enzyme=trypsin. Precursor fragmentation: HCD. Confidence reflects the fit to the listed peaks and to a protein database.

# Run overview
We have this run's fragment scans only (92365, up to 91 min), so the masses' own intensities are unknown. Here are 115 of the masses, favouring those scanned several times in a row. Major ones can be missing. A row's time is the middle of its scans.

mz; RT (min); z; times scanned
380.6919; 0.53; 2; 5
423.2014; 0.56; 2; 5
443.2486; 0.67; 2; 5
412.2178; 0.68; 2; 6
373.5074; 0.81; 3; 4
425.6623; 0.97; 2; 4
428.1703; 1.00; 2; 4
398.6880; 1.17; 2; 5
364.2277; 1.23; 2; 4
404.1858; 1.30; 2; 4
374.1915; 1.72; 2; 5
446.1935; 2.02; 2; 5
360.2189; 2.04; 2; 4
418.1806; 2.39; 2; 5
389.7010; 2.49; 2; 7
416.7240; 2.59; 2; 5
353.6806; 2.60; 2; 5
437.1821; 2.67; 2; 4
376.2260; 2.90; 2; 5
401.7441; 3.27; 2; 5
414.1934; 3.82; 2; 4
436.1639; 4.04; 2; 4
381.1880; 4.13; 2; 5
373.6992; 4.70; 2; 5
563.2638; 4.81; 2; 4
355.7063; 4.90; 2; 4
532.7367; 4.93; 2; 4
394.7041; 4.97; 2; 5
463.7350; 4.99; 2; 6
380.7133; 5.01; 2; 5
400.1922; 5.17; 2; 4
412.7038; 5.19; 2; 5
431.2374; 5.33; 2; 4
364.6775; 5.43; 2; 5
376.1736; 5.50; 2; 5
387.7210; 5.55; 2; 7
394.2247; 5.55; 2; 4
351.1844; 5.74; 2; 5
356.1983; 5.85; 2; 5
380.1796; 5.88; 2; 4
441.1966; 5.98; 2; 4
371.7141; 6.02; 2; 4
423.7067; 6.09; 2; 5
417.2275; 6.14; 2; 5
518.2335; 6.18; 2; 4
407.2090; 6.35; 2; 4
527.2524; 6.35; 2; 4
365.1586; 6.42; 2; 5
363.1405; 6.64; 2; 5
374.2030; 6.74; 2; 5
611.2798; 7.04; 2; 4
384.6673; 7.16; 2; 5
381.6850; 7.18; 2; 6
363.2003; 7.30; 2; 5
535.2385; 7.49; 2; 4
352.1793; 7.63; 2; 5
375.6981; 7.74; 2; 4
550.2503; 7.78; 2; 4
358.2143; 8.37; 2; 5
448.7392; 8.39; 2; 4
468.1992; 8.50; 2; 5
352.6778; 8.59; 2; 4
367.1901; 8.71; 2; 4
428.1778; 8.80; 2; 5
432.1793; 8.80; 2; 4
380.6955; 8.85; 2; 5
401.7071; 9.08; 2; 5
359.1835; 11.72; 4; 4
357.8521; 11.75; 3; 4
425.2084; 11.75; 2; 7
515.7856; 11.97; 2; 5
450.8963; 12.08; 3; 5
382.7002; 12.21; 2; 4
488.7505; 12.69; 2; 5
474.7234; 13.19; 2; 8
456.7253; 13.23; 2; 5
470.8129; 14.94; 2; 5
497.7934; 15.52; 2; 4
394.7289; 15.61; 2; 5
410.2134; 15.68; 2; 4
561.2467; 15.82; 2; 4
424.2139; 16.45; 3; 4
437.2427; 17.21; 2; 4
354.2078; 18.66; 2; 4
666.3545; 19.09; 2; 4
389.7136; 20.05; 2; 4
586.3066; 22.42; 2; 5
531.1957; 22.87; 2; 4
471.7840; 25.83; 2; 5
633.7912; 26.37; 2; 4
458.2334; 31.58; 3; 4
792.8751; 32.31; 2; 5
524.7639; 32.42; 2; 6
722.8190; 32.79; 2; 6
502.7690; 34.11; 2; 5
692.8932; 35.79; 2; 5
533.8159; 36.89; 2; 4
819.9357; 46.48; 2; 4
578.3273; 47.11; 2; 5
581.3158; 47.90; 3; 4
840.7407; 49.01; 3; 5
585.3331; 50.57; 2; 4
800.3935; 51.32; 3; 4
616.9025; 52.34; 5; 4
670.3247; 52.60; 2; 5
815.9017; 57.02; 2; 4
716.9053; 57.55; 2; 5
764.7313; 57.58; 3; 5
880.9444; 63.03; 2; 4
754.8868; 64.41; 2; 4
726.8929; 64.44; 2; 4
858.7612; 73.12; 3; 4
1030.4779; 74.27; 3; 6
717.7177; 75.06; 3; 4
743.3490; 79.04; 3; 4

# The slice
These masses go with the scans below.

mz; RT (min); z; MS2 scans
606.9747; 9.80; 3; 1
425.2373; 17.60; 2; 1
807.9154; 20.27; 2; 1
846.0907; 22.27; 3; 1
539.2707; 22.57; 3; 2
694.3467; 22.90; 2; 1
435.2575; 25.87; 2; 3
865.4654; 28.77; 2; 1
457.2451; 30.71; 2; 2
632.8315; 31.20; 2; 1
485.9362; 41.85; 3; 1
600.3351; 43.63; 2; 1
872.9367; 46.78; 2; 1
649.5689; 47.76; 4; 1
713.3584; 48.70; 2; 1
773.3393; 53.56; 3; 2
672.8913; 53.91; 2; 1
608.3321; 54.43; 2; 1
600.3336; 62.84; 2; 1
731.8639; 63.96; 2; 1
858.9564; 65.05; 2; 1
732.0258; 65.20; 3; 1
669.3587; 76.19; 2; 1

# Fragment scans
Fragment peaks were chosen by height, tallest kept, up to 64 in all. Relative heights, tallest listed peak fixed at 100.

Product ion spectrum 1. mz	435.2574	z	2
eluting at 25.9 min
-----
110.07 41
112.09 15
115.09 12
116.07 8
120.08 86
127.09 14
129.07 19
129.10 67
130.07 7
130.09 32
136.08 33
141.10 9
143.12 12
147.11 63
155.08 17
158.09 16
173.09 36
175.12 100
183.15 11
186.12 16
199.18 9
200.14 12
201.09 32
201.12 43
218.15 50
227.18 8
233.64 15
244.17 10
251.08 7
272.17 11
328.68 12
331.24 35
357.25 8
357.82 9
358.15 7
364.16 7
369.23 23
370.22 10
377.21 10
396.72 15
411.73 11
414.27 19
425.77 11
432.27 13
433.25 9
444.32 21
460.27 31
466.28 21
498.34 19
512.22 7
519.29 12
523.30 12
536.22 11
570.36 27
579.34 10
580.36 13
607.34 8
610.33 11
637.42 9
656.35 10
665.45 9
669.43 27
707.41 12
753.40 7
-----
ID: AEVGVGPLK
Confidence in the match: highly likely
Fragment assignments: {"y1-18": 129.10, "y1": 147.11, "a2": 173.09, "y1-17": 130.09, "b2": 201.09, "y7": 669.43, "y6": 570.36, "y4": 414.27, "b7": 610.33, "y3": 357.25}

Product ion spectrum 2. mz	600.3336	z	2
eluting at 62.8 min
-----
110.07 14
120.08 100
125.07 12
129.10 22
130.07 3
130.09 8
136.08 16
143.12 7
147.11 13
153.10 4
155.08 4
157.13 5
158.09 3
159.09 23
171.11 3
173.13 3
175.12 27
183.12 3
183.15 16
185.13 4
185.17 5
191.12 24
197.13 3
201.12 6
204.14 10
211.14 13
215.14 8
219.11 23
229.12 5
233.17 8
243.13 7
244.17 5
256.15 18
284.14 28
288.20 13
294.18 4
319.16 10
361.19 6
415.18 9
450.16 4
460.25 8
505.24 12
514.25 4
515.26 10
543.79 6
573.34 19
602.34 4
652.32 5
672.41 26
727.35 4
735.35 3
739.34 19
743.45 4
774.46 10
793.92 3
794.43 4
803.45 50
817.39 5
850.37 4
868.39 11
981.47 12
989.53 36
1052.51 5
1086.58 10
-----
ID: IPWMVLVGER
Confidence in the match: almost certain
Fragment assignments: {"y7": 803.45, "y8": 989.53, "y1": 175.12, "y6": 672.41, "immonium W": 159.09, "y5": 573.34, "a2": 183.15, "b2": 211.14, "y9": 1086.58, "PWM internal": 415.18, "y4": 460.25, "y3": 361.19, "y9(2+)": 543.79, "PWMV internal": 514.25, "y1-17": 158.09}
Looks chimeric with: FALESFWDGK, 2+, precursor 600.29. Ions: y1 147.11, y2 204.14, b2 219.11, y3 319.16, y4 505.24, y5 652.32, y6 739.34, y7 868.39, y8 981.47, y9 1052.51

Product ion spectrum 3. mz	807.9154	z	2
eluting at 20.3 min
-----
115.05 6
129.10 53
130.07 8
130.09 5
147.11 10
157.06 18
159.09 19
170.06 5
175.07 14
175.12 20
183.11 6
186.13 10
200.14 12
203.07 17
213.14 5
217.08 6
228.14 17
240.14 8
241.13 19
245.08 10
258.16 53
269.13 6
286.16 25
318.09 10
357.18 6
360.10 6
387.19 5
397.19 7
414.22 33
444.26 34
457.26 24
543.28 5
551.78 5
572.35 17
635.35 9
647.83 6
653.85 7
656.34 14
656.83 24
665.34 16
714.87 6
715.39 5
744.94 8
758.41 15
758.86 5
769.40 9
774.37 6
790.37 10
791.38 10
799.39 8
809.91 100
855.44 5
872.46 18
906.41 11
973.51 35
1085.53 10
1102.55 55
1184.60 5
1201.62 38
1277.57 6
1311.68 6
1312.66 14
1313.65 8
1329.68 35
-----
ID: WVQVETNGEKPTAR
Confidence in the match: almost certain
Fragment assignments: {"y10": 1102.55, "a2": 258.16, "y11": 1201.62, "y12": 1329.68, "y9": 973.51, "y4": 444.26, "b3": 414.22, "b2": 286.16, "y12-17(2+)": 656.83, "y1": 175.12, "immonium W": 159.09, "y8": 872.46, "VQ internal": 228.14, "y5": 572.35, "y12(2+)": 665.34, "y7": 758.41, "y12-17": 1312.66, "y12-18(2+)": 656.34, "VQ-28 internal": 200.14, "y10-17": 1085.53, "b3-17": 397.19, "y12-18": 1311.68, "y13(2+)": 714.87, "QVE internal": 357.18, "y10(2+)": 551.78, "y11-17": 1184.60, "y8-17": 855.44}

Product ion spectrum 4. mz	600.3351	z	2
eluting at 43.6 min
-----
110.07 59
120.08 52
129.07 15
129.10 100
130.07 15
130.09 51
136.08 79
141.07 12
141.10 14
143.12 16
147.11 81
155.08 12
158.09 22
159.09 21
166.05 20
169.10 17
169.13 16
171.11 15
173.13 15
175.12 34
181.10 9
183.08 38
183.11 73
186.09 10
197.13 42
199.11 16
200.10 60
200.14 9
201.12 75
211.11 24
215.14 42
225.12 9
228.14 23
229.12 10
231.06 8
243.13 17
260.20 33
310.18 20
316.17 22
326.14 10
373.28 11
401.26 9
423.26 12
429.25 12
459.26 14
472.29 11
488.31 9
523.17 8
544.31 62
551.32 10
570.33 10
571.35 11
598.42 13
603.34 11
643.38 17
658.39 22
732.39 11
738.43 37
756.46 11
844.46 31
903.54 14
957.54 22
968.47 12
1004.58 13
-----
ID: EILGESVSPLR
Confidence in the match: highly likely
Fragment assignments: {"a2": 215.14, "y1": 175.12, "y8": 844.46, "y1-17": 158.09, "y9": 957.54, "y6": 658.39, "b2": 243.13, "y4": 472.29, "y5": 571.35, "b2-18": 225.12}

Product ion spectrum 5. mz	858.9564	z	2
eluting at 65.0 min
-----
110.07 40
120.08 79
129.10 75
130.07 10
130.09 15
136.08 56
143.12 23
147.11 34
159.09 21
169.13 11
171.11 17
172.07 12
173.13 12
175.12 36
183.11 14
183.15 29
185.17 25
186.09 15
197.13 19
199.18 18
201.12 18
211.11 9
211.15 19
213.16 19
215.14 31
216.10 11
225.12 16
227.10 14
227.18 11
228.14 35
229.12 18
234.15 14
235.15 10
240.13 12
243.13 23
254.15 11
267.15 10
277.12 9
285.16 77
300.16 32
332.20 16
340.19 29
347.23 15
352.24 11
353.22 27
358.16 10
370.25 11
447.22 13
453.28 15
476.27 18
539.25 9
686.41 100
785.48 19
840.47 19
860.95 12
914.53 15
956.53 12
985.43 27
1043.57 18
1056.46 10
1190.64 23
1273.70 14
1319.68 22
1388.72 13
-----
ID: LNGIEFEEVPIELSK
Confidence in the match: almost certain
Fragment assignments: {"y6": 686.41, "immonium F": 120.08, "b3": 285.16, "y1-18": 129.10, "b2": 228.14, "y1": 147.11, "GIE internal": 300.16, "PIE internal": 340.19, "y10": 1190.64, "y11": 1319.68, "y7": 785.48, "y4": 476.27, "y9": 1043.57, "y1-17": 130.09, "PIEL internal": 453.28, "y8": 914.53, "y3": 347.23, "y2": 234.15, "GIEF internal": 447.22, "b3-18": 267.15, "EEV internal": 358.16, "b2-17": 211.11}

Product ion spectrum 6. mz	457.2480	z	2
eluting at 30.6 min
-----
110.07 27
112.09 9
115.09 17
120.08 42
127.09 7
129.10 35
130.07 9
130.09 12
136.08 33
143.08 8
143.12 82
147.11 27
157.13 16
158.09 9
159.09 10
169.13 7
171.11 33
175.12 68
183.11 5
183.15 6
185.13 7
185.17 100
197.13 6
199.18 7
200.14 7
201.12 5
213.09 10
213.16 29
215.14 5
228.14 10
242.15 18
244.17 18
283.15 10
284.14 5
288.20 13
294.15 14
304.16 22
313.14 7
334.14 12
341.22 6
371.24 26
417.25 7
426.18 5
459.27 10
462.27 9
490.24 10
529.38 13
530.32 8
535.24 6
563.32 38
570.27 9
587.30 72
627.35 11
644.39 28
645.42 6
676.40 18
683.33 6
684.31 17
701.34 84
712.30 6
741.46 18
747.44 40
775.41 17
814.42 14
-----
ID: VINPWER
Confidence in the match: highly likely
Runners-up: VLNPWER, less likely
Mass alone cannot separate the I and L versions.
Fragment assignments (top candidate): {"a2": 185.17, "y5": 701.34, "y4": 587.30, "y1": 175.12, "b2": 213.16, "y2": 304.16, "y5-17": 684.31, "y4(2+)": 294.15, "y6": 814.42, "immonium W": 159.09, "y3": 490.24, "y4-17": 570.27, "y1-17": 158.09, "immonium R-17": 112.09, "y5-18": 683.33}

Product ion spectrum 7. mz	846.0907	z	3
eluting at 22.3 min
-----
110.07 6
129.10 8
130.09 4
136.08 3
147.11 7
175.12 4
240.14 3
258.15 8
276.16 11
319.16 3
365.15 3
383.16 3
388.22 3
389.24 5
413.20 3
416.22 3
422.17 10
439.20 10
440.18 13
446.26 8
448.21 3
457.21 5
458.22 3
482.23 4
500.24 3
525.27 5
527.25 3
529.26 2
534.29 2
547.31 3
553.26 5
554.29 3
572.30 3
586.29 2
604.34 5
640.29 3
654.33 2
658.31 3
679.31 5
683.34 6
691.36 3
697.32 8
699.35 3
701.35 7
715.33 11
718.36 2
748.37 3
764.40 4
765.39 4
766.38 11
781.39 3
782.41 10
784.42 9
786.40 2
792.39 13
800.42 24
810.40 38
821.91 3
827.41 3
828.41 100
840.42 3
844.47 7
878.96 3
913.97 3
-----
ID: ESGRPGLVSQTGHQHAIAYVEGDK
Confidence in the match: more likely than not
Fragment assignments: {"y1-18": 129.10, "y1": 147.11, "immonium H": 110.07, "y1-17": 130.09, "y3": 319.16, "b16(2+)": 821.91, "precursor-17(3+)": 840.42, "b18(2+)": 913.97, "b5": 527.25, "y15(2+)": 827.41, "immonium Y": 136.08, "y4": 448.21, "b15(2+)": 786.40, "y5-18": 529.26}

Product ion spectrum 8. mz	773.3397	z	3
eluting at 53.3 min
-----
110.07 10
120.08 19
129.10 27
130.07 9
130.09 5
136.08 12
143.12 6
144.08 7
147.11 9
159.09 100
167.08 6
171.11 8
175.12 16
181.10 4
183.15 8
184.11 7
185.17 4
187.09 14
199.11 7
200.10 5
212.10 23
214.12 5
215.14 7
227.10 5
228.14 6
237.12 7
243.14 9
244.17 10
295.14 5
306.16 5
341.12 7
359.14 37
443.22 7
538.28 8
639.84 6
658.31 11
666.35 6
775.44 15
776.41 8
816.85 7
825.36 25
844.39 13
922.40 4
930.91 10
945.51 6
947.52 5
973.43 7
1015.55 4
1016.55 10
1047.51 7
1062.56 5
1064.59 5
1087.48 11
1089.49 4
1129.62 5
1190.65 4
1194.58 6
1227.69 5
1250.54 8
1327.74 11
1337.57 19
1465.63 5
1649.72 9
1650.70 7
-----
ID: DGWVPNPSQSYNEWSQHMR
Confidence in the match: almost certain
Fragment assignments: {"immonium W": 159.09, "b3": 359.14, "y13(2+)": 825.36, "PN internal": 212.10, "y10": 1337.57, "y1": 175.12, "y6": 844.39, "immonium Y": 136.08, "y5": 658.31, "y8": 1087.48, "y15(2+)": 930.91, "immonium H": 110.07, "y13": 1649.72, "y9": 1250.54, "b3-18": 341.12, "PN-28 internal": 184.11, "y7": 973.43, "y13-17(2+)": 816.85, "y3": 443.22, "y11": 1465.63, "y2": 306.16, "y15-17(2+)": 922.40}

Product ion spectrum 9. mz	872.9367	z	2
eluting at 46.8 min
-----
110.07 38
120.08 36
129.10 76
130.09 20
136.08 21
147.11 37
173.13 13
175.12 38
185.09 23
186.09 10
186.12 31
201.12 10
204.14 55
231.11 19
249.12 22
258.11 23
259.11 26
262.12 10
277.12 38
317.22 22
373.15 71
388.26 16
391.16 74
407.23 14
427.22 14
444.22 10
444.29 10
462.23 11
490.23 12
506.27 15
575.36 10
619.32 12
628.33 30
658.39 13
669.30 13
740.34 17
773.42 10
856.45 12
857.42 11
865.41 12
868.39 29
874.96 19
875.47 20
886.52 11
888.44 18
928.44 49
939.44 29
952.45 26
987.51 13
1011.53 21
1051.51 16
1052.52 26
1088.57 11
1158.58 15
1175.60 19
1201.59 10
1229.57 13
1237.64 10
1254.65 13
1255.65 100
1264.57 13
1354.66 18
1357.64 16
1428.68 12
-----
ID: EFNVPFHTDAAQALGK
Confidence in the match: almost certain
Fragment assignments: {"y12": 1255.65, "y1-18": 129.10, "b3": 391.16, "b3-18": 373.15, "y2": 204.14, "immonium H": 110.07, "b2": 277.12, "y1": 147.11, "immonium F": 120.08, "y2-18": 186.12, "y12(2+)": 628.33, "b2-18": 259.11, "DAA internal": 258.11, "a2": 249.12, "y3": 317.22, "y10": 1011.53, "y1-17": 130.09, "y4": 388.26, "b12": 1357.64, "y11": 1158.58, "y10(2+)": 506.27, "y7": 658.39, "PFHTDA internal": 669.30, "b11": 1229.57, "b13": 1428.68, "b4": 490.23, "y9-18": 856.45, "y12-18(2+)": 619.32, "a4": 462.23, "y12-18": 1237.64, "y8": 773.42, "FN internal": 262.12}

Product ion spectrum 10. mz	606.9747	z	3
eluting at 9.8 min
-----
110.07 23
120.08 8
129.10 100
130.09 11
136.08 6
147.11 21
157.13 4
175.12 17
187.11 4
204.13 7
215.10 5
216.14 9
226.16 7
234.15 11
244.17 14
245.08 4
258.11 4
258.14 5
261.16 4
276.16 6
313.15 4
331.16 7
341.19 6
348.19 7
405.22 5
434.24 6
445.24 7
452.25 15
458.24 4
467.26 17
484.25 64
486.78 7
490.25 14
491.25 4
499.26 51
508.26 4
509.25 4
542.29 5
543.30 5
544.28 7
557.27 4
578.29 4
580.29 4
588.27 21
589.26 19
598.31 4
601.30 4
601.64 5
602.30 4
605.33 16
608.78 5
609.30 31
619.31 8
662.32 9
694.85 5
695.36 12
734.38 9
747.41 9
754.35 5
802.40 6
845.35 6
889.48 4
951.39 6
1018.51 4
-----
ID: SKDVIEEGQVHQQHGK
Confidence in the match: almost certain
Fragment assignments: {"y1-18": 129.10, "immonium H": 110.07, "y1": 147.11, "y12(2+)": 695.36, "y1-17": 130.09, "y6": 734.38, "b2": 216.14, "y2": 204.13, "b3": 331.16, "y14(2+)": 802.40, "y3": 341.19, "precursor-17(3+) iso1": 601.64, "precursor-17(3+)": 601.30, "y2-17": 187.11, "b3-18": 313.15, "y9": 1018.51, "y5-17": 580.29}

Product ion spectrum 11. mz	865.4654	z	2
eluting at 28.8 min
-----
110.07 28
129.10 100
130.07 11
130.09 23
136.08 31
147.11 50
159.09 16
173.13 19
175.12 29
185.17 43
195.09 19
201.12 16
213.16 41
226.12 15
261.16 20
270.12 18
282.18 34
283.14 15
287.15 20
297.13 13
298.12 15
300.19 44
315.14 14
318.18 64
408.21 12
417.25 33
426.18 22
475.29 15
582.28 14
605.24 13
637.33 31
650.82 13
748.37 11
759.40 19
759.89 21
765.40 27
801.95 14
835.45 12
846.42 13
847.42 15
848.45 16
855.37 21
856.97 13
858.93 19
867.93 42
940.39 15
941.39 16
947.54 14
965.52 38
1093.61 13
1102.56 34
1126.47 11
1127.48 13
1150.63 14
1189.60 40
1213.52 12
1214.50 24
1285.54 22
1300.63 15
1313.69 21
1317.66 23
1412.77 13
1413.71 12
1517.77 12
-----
ID: VLSIQSHTVQGYVGNK
Confidence in the match: almost certain
Fragment assignments: {"y1-18": 129.10, "y3": 318.18, "y1": 147.11, "b3": 300.19, "a2": 185.17, "b2": 213.16, "y11": 1189.60, "y9": 965.52, "y10": 1102.56, "b3-18": 282.18, "y4": 417.25, "y6": 637.33, "immonium Y": 136.08, "immonium H": 110.07, "y12": 1317.66, "y1-17": 130.09, "y14(2+) iso1": 759.89, "b12": 1313.69, "y2": 261.16, "y14(2+)": 759.40, "LS-28 internal": 173.13, "LS internal": 201.12, "y12-17": 1300.63, "b11": 1150.63, "b9-18": 947.54, "b10": 1093.61, "b13": 1412.77, "y12-17(2+)": 650.82, "y14": 1517.77, "y13-17": 1413.71, "y7-17": 748.37}

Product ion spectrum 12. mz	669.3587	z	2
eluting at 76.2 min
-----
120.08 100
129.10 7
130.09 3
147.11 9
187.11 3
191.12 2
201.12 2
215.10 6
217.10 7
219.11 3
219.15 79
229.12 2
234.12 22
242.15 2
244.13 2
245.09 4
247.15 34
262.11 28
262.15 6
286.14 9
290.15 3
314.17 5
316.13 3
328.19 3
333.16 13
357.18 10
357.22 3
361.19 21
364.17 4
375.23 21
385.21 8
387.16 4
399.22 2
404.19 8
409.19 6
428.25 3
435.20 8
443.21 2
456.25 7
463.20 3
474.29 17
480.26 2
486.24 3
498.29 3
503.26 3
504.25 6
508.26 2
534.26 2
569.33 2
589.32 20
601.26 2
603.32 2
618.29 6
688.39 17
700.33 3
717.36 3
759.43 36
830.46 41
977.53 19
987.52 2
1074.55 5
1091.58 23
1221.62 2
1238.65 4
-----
ID: VFNFAAVDVLDK
Confidence in the match: almost certain
Fragment assignments: {"immonium F": 120.08, "a2": 219.15, "y8": 830.46, "y7": 759.43, "b2": 247.15, "y10": 1091.58, "b3": 361.19, "y3": 375.23, "y5": 589.32, "y9": 977.53, "y6": 688.39, "y4": 474.29, "NFA internal": 333.16, "AAVD internal": 357.18, "AVD internal": 286.14, "y1": 147.11, "NFAA internal": 404.19, "AVDV internal": 385.21, "y1-18": 129.10, "FNF internal": 409.19, "VD internal": 215.10, "y10-17": 1074.55, "VDV internal": 314.17, "y11": 1238.65, "y1-17": 130.09, "FAA internal": 290.15, "DVL internal": 328.19, "VD-28 internal": 187.11, "FA internal": 219.11, "y2-18": 244.13, "b4": 508.26, "y11-17": 1221.62, "FA-28 internal": 191.12, "LD-28 internal": 201.12, "AAV internal": 242.15, "LD internal": 229.12}

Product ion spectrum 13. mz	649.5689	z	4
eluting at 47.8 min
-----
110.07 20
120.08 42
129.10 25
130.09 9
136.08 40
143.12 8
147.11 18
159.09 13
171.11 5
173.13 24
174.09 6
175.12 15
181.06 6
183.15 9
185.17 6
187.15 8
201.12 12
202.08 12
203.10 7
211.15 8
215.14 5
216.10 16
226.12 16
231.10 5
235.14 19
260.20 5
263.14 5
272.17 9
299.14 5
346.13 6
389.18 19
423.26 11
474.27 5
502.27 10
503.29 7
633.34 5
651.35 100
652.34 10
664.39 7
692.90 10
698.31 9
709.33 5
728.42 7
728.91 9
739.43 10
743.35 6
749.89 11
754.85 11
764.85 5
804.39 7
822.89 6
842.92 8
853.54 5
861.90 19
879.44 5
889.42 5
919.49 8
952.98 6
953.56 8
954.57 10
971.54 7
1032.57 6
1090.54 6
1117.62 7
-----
ID: SQTVAGFFLVQHAHMWQDHLDK
Confidence in the match: highly likely
Fragment assignments: {"immonium F": 120.08, "y1-18": 129.10, "immonium H": 110.07, "y1": 147.11, "b2": 216.10, "immonium W": 159.09, "y1-17": 130.09, "y13(2+)": 822.89, "y18(2+)": 1090.54, "y15(2+)": 952.98, "y12-17(2+)": 764.85, "b3-18": 299.14, "y14(2+)": 879.44, "y11(2+)": 709.33}

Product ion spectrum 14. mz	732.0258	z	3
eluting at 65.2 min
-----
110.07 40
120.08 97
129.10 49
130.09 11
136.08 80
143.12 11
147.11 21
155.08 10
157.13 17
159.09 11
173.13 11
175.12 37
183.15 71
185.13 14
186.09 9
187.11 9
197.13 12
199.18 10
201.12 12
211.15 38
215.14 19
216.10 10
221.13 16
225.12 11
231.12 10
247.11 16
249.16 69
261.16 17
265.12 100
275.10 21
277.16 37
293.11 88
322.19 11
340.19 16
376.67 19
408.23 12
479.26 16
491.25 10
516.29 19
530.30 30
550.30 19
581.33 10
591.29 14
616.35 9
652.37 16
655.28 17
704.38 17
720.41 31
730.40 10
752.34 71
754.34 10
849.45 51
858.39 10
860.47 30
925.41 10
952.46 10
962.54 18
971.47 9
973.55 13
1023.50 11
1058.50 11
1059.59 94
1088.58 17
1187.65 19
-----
ID: LAFEMEHISIASLPGMYER
Confidence in the match: almost certain
Fragment assignments: {"immonium F": 120.08, "immonium Y": 136.08, "y6": 752.34, "immonium H": 110.07, "y1": 175.12, "y6(2+)": 376.67, "a2": 157.13, "b2": 185.13, "b9": 1058.50, "y9": 1023.50, "y8": 952.46, "b7": 858.39, "b8": 971.47}
Looks chimeric with: EYLPIEGLAAFNK, 2+, precursor 732.89. Ions: y1 147.11, y2 261.16, b2 293.11, y3 408.23, y4 479.26, y5 550.30, y7 720.41, y8 849.45, y9 962.54, y10 1059.59

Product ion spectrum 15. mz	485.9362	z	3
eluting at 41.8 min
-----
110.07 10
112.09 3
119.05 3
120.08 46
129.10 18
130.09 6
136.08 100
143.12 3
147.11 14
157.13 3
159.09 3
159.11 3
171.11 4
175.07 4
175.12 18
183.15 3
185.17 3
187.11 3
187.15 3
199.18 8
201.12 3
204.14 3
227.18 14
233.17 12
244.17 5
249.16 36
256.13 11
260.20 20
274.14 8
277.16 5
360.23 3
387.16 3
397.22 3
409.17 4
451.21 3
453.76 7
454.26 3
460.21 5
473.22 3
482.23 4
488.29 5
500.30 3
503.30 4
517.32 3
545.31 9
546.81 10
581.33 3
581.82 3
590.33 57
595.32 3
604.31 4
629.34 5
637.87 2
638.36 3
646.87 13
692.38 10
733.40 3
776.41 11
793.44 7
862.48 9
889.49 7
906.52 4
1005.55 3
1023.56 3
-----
ID: YLSSVLFESVRR
Confidence in the match: almost certain
Fragment assignments: {"immonium Y": 136.08, "y10(2+)": 590.33, "immonium F": 120.08, "a2": 249.16, "y1": 175.12, "y11(2+)": 646.87, "SSV-18 internal": 256.13, "y6-17": 776.41, "y9(2+)": 546.81, "SSV internal": 274.14, "y7-17": 889.49, "y7(2+)": 453.76, "y6": 793.44, "b2": 277.16, "y5-17": 629.34, "y8(2+)": 503.30, "y7": 906.52, "SS internal": 175.07, "y6(2+)": 397.22, "y4-17": 500.30, "SV-28 internal": 159.11, "y11-17(2+)": 638.36, "immonium R-17": 112.09, "VLF internal": 360.23, "LS internal": 201.12, "y4": 517.32, "SV internal": 187.11, "y10-17(2+)": 581.82, "y11-18(2+)": 637.87}

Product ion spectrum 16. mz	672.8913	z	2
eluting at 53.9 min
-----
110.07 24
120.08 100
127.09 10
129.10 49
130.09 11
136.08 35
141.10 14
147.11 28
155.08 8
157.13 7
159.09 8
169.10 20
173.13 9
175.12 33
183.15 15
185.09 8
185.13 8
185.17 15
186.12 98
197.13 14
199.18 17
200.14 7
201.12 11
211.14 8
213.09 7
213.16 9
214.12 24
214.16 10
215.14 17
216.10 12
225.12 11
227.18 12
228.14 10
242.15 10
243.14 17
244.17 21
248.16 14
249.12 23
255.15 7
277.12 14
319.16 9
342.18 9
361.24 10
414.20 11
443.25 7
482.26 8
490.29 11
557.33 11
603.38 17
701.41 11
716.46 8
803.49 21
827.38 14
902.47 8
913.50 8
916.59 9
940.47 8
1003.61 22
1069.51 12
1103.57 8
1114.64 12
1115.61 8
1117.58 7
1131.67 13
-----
ID: NVQSLSILEITK
Confidence in the match: almost certain
Fragment assignments: {"a2": 186.12, "y1-18": 129.10, "y1": 147.11, "b2": 214.12, "y9": 1003.61, "y7": 803.49, "y5": 603.38, "y2": 248.16, "y10": 1131.67, "y10-17": 1114.64, "y10-18(2+)": 557.33, "y4": 490.29, "y1-17": 130.09, "y3": 361.24, "y8": 916.59, "b3": 342.18, "y6": 716.46, "SILE internal": 443.25}

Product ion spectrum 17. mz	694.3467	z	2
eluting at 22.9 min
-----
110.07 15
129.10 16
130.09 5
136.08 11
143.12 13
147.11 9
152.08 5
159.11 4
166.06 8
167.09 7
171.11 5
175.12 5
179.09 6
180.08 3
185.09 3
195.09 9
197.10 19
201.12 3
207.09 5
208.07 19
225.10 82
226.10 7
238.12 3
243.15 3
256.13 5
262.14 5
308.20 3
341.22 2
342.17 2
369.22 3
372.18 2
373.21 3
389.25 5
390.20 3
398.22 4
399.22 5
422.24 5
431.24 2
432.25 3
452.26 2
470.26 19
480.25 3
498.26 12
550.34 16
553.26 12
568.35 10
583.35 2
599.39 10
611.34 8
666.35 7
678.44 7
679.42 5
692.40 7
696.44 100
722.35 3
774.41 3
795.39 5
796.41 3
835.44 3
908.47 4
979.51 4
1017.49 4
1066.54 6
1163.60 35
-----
ID: SHPSALEIYQN[Deamidated]K
Confidence in the match: highly likely
Fragment assignments: {"b2": 225.10, "y10": 1163.60, "a2": 197.10, "y1-18": 129.10, "immonium H": 110.07, "PSALE internal": 498.26, "y4": 553.26, "immonium Y": 136.08, "y1": 147.11, "PSALEI internal": 611.34, "y5": 666.35, "y9": 1066.54, "y2": 262.14, "y6": 795.39, "y1-17": 130.09, "PSA internal": 256.13, "b2-18": 207.09, "y8": 979.51, "y7": 908.47, "PSAL internal": 369.22, "b7": 722.35, "y3": 390.20, "PSA-18 internal": 238.12, "b8": 835.44}

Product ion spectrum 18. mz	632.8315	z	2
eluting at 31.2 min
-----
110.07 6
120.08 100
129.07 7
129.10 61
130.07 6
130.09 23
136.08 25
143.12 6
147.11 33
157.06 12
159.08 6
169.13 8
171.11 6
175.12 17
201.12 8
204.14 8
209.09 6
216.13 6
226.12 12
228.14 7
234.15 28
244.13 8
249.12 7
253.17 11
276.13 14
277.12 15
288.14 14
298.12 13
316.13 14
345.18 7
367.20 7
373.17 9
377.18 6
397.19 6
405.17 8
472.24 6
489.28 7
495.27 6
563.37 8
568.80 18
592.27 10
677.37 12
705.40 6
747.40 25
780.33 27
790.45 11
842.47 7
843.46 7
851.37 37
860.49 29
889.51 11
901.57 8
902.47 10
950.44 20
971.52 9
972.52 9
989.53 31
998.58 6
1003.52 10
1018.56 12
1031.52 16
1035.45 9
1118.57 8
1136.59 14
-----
ID: GAFELIRDESK
Confidence in the match: almost certain
Fragment assignments: {"immonium F": 120.08, "y1-18": 129.10, "y1": 147.11, "y8": 989.53, "y7": 860.49, "y2": 234.15, "y6": 747.40, "y1-17": 130.09, "y9(2+)": 568.80, "b9": 1031.52, "FE internal": 277.12, "b3": 276.13, "y9": 1136.59, "b8": 902.47, "a9": 1003.52, "y8-17": 972.52, "y8-18": 971.52, "b10": 1118.57, "b4": 405.17, "y3-18": 345.18, "FE-28 internal": 249.12, "b2": 129.07, "y7-18": 842.47, "y7-17": 843.46, "a4": 377.18, "y8(2+)": 495.27, "y2-18": 216.13}
Looks chimeric with: DKEVISTWGVK, 2+, precursor 631.34. Ions: b2 244.13, b3 373.17, b4 472.24, y4 489.28, y6 677.37, y7 790.45, y8 889.51, y9 1018.56

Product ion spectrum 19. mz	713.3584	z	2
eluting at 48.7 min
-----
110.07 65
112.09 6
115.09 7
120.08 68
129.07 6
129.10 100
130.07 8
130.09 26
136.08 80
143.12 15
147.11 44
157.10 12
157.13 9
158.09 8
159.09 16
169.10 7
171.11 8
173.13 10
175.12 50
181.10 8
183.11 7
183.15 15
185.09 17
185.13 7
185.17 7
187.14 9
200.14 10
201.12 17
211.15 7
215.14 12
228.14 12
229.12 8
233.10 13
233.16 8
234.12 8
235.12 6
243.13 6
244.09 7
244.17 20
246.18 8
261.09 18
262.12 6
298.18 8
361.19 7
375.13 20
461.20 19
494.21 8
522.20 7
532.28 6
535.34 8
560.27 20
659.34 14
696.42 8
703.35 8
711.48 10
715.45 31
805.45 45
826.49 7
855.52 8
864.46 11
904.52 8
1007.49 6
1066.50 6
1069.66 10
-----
ID: MENFVPAYEVVK
Confidence in the match: almost certain
Fragment assignments: {"y1-18": 129.10, "immonium Y": 136.08, "immonium F": 120.08, "y7": 805.45, "y1": 147.11, "y1-17": 130.09, "PAYEV internal": 560.27, "b3": 375.13, "PAYE internal": 461.20, "b2": 261.09, "PAYEVV internal": 659.34, "a2": 233.10, "y8": 904.52, "a4": 494.21, "y2": 246.18, "NFV internal": 361.19, "b4": 522.20}

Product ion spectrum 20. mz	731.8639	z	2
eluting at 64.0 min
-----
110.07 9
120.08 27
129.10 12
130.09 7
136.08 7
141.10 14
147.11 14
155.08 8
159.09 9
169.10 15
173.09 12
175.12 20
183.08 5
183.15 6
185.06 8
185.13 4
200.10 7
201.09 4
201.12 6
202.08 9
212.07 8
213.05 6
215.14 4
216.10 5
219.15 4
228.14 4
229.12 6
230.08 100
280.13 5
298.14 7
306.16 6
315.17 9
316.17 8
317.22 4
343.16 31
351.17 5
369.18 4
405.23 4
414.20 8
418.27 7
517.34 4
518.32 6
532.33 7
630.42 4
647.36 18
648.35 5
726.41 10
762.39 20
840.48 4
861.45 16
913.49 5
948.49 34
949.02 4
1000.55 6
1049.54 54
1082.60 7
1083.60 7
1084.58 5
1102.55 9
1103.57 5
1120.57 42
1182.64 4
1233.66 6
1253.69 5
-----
ID: DNLATSVDELVMR
Confidence in the match: almost certain
Fragment assignments: {"b2": 230.08, "y9": 1049.54, "y10": 1120.57, "y8": 948.49, "b3": 343.16, "y1": 175.12, "y6": 762.39, "y5": 647.36, "y7": 861.45, "AT internal": 173.09, "a2": 202.08, "a3": 315.17, "b2-18": 212.07, "AT-18 internal": 155.08, "b4": 414.20, "b2-17": 213.05, "y4": 518.32, "y11": 1233.66, "y2": 306.16, "NL internal": 228.14, "LA internal": 185.13, "y3": 405.23}

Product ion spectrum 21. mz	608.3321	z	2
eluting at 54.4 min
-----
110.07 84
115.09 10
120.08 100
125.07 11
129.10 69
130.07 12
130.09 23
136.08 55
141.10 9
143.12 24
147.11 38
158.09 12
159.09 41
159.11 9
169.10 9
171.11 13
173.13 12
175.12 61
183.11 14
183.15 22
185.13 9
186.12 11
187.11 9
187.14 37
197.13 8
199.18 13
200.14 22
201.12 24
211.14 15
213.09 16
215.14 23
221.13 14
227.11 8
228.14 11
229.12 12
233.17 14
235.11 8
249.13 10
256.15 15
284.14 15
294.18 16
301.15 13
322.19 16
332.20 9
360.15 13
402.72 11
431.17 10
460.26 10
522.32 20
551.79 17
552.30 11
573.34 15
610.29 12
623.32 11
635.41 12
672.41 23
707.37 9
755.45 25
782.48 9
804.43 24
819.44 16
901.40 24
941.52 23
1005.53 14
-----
Against scan 2, the neutral mass is about 16.00 Da heavier. Shared peaks include scan 2's b2, y1, y4, y5 and y6. Moved by the same mass, divided by the ion's charge: scan 2's y7 to 819.44, y8 to 1005.53, y9(2+) to 551.79.
ID: IPWM[Oxidation]VLVGER
Confidence in the match: almost certain
Fragment assignments: {"y1": 175.12, "immonium W": 159.09, "y7-64": 755.45, "y8-64": 941.52, "y6": 672.41, "a2": 183.15, "y9(2+)": 551.79, "y7": 819.44, "y5": 573.34, "b2": 211.14, "y8": 1005.53, "y1-17": 158.09, "y4": 460.26}

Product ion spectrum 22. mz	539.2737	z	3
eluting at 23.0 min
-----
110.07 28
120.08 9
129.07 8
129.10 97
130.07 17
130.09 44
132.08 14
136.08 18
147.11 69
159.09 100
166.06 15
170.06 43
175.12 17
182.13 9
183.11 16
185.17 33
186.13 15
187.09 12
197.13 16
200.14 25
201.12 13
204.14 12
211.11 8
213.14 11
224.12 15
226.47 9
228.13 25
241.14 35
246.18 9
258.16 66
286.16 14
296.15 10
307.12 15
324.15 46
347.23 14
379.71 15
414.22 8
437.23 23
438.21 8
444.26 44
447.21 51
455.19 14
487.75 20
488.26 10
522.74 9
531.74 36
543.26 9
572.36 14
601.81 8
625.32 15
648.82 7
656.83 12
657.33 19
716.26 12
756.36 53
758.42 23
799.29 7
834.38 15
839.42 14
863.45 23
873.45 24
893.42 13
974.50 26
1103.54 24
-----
Compared with scan 3, the neutral mass is about 0.98 Da heavier. The peaks in common include scan 3's b2, b3, y1, y4, y5 and y7. Shifted by that mass: scan 3's y8 to 873.45, y9 to 974.50, y10 to 1103.54.
ID: WVQVETN[Deamidated]GEKPTAR
Confidence in the match: almost certain
Fragment assignments: {"immonium W": 159.09, "a2": 258.16, "y4": 444.26, "y9": 974.50, "y10": 1103.54, "y8": 873.45, "y7": 758.42, "y8(2+)": 437.23, "y9(2+)": 487.75, "y12-17(2+)": 657.33, "y1": 175.12, "y7(2+)": 379.71, "b2": 286.16, "y5": 572.36, "y12-18(2+)": 656.83, "y10-18(2+)": 543.26, "y11(2+)": 601.81, "b3": 414.22}

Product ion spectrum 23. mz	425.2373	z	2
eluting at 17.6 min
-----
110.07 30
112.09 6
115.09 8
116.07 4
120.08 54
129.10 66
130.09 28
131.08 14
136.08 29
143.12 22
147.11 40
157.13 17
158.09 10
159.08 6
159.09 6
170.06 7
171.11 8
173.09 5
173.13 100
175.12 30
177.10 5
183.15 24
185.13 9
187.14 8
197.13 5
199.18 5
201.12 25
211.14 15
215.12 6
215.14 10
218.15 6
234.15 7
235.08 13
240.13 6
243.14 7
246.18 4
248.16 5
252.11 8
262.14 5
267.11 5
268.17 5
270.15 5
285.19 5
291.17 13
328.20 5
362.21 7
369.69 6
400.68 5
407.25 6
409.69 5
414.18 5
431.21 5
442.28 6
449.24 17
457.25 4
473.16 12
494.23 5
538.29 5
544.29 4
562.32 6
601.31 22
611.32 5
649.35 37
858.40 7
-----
ID: SLSLSAGSK
Confidence in the match: almost certain
Fragment assignments: {"a2": 173.13, "y1-18": 129.10, "y1": 147.11, "y7": 649.35, "y1-17": 130.09, "b2": 201.12, "y5": 449.24, "y3": 291.17, "y2": 234.15, "y4": 362.21, "y6": 562.32, "b3-18": 270.15, "y4-17(2+)": 173.09}

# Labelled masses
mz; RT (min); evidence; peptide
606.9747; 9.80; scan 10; SKDVIEEGQVHQQHGK
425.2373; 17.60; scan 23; SLSLSAGSK
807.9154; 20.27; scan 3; WVQVETNGEKPTAR
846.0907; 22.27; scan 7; ESGRPGLVSQTGHQHAIAYVEGDK (uncertain)
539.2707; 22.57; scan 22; WVQVETN[Deamidated]GEKPTAR
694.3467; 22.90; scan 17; SHPSALEIYQN[Deamidated]K
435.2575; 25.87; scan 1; AEVGVGPLK
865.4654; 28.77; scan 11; VLSIQSHTVQGYVGNK
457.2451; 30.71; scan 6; VINPWER
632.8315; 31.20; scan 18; GAFELIRDESK
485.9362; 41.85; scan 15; YLSSVLFESVRR
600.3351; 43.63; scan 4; EILGESVSPLR
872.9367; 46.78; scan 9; EFNVPFHTDAAQALGK
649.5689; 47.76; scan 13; SQTVAGFFLVQHAHMWQDHLDK
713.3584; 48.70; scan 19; MENFVPAYEVVK
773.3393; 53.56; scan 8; DGWVPNPSQSYNEWSQHMR
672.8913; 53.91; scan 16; NVQSLSILEITK
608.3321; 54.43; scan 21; IPWM[Oxidation]VLVGER
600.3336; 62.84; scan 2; IPWMVLVGER
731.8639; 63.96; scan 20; DNLATSVDELVMR
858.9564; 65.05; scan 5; LNGIEFEEVPIELSK
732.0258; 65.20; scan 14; LAFEMEHISIASLPGMYER
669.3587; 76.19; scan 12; VFNFAAVDVLDK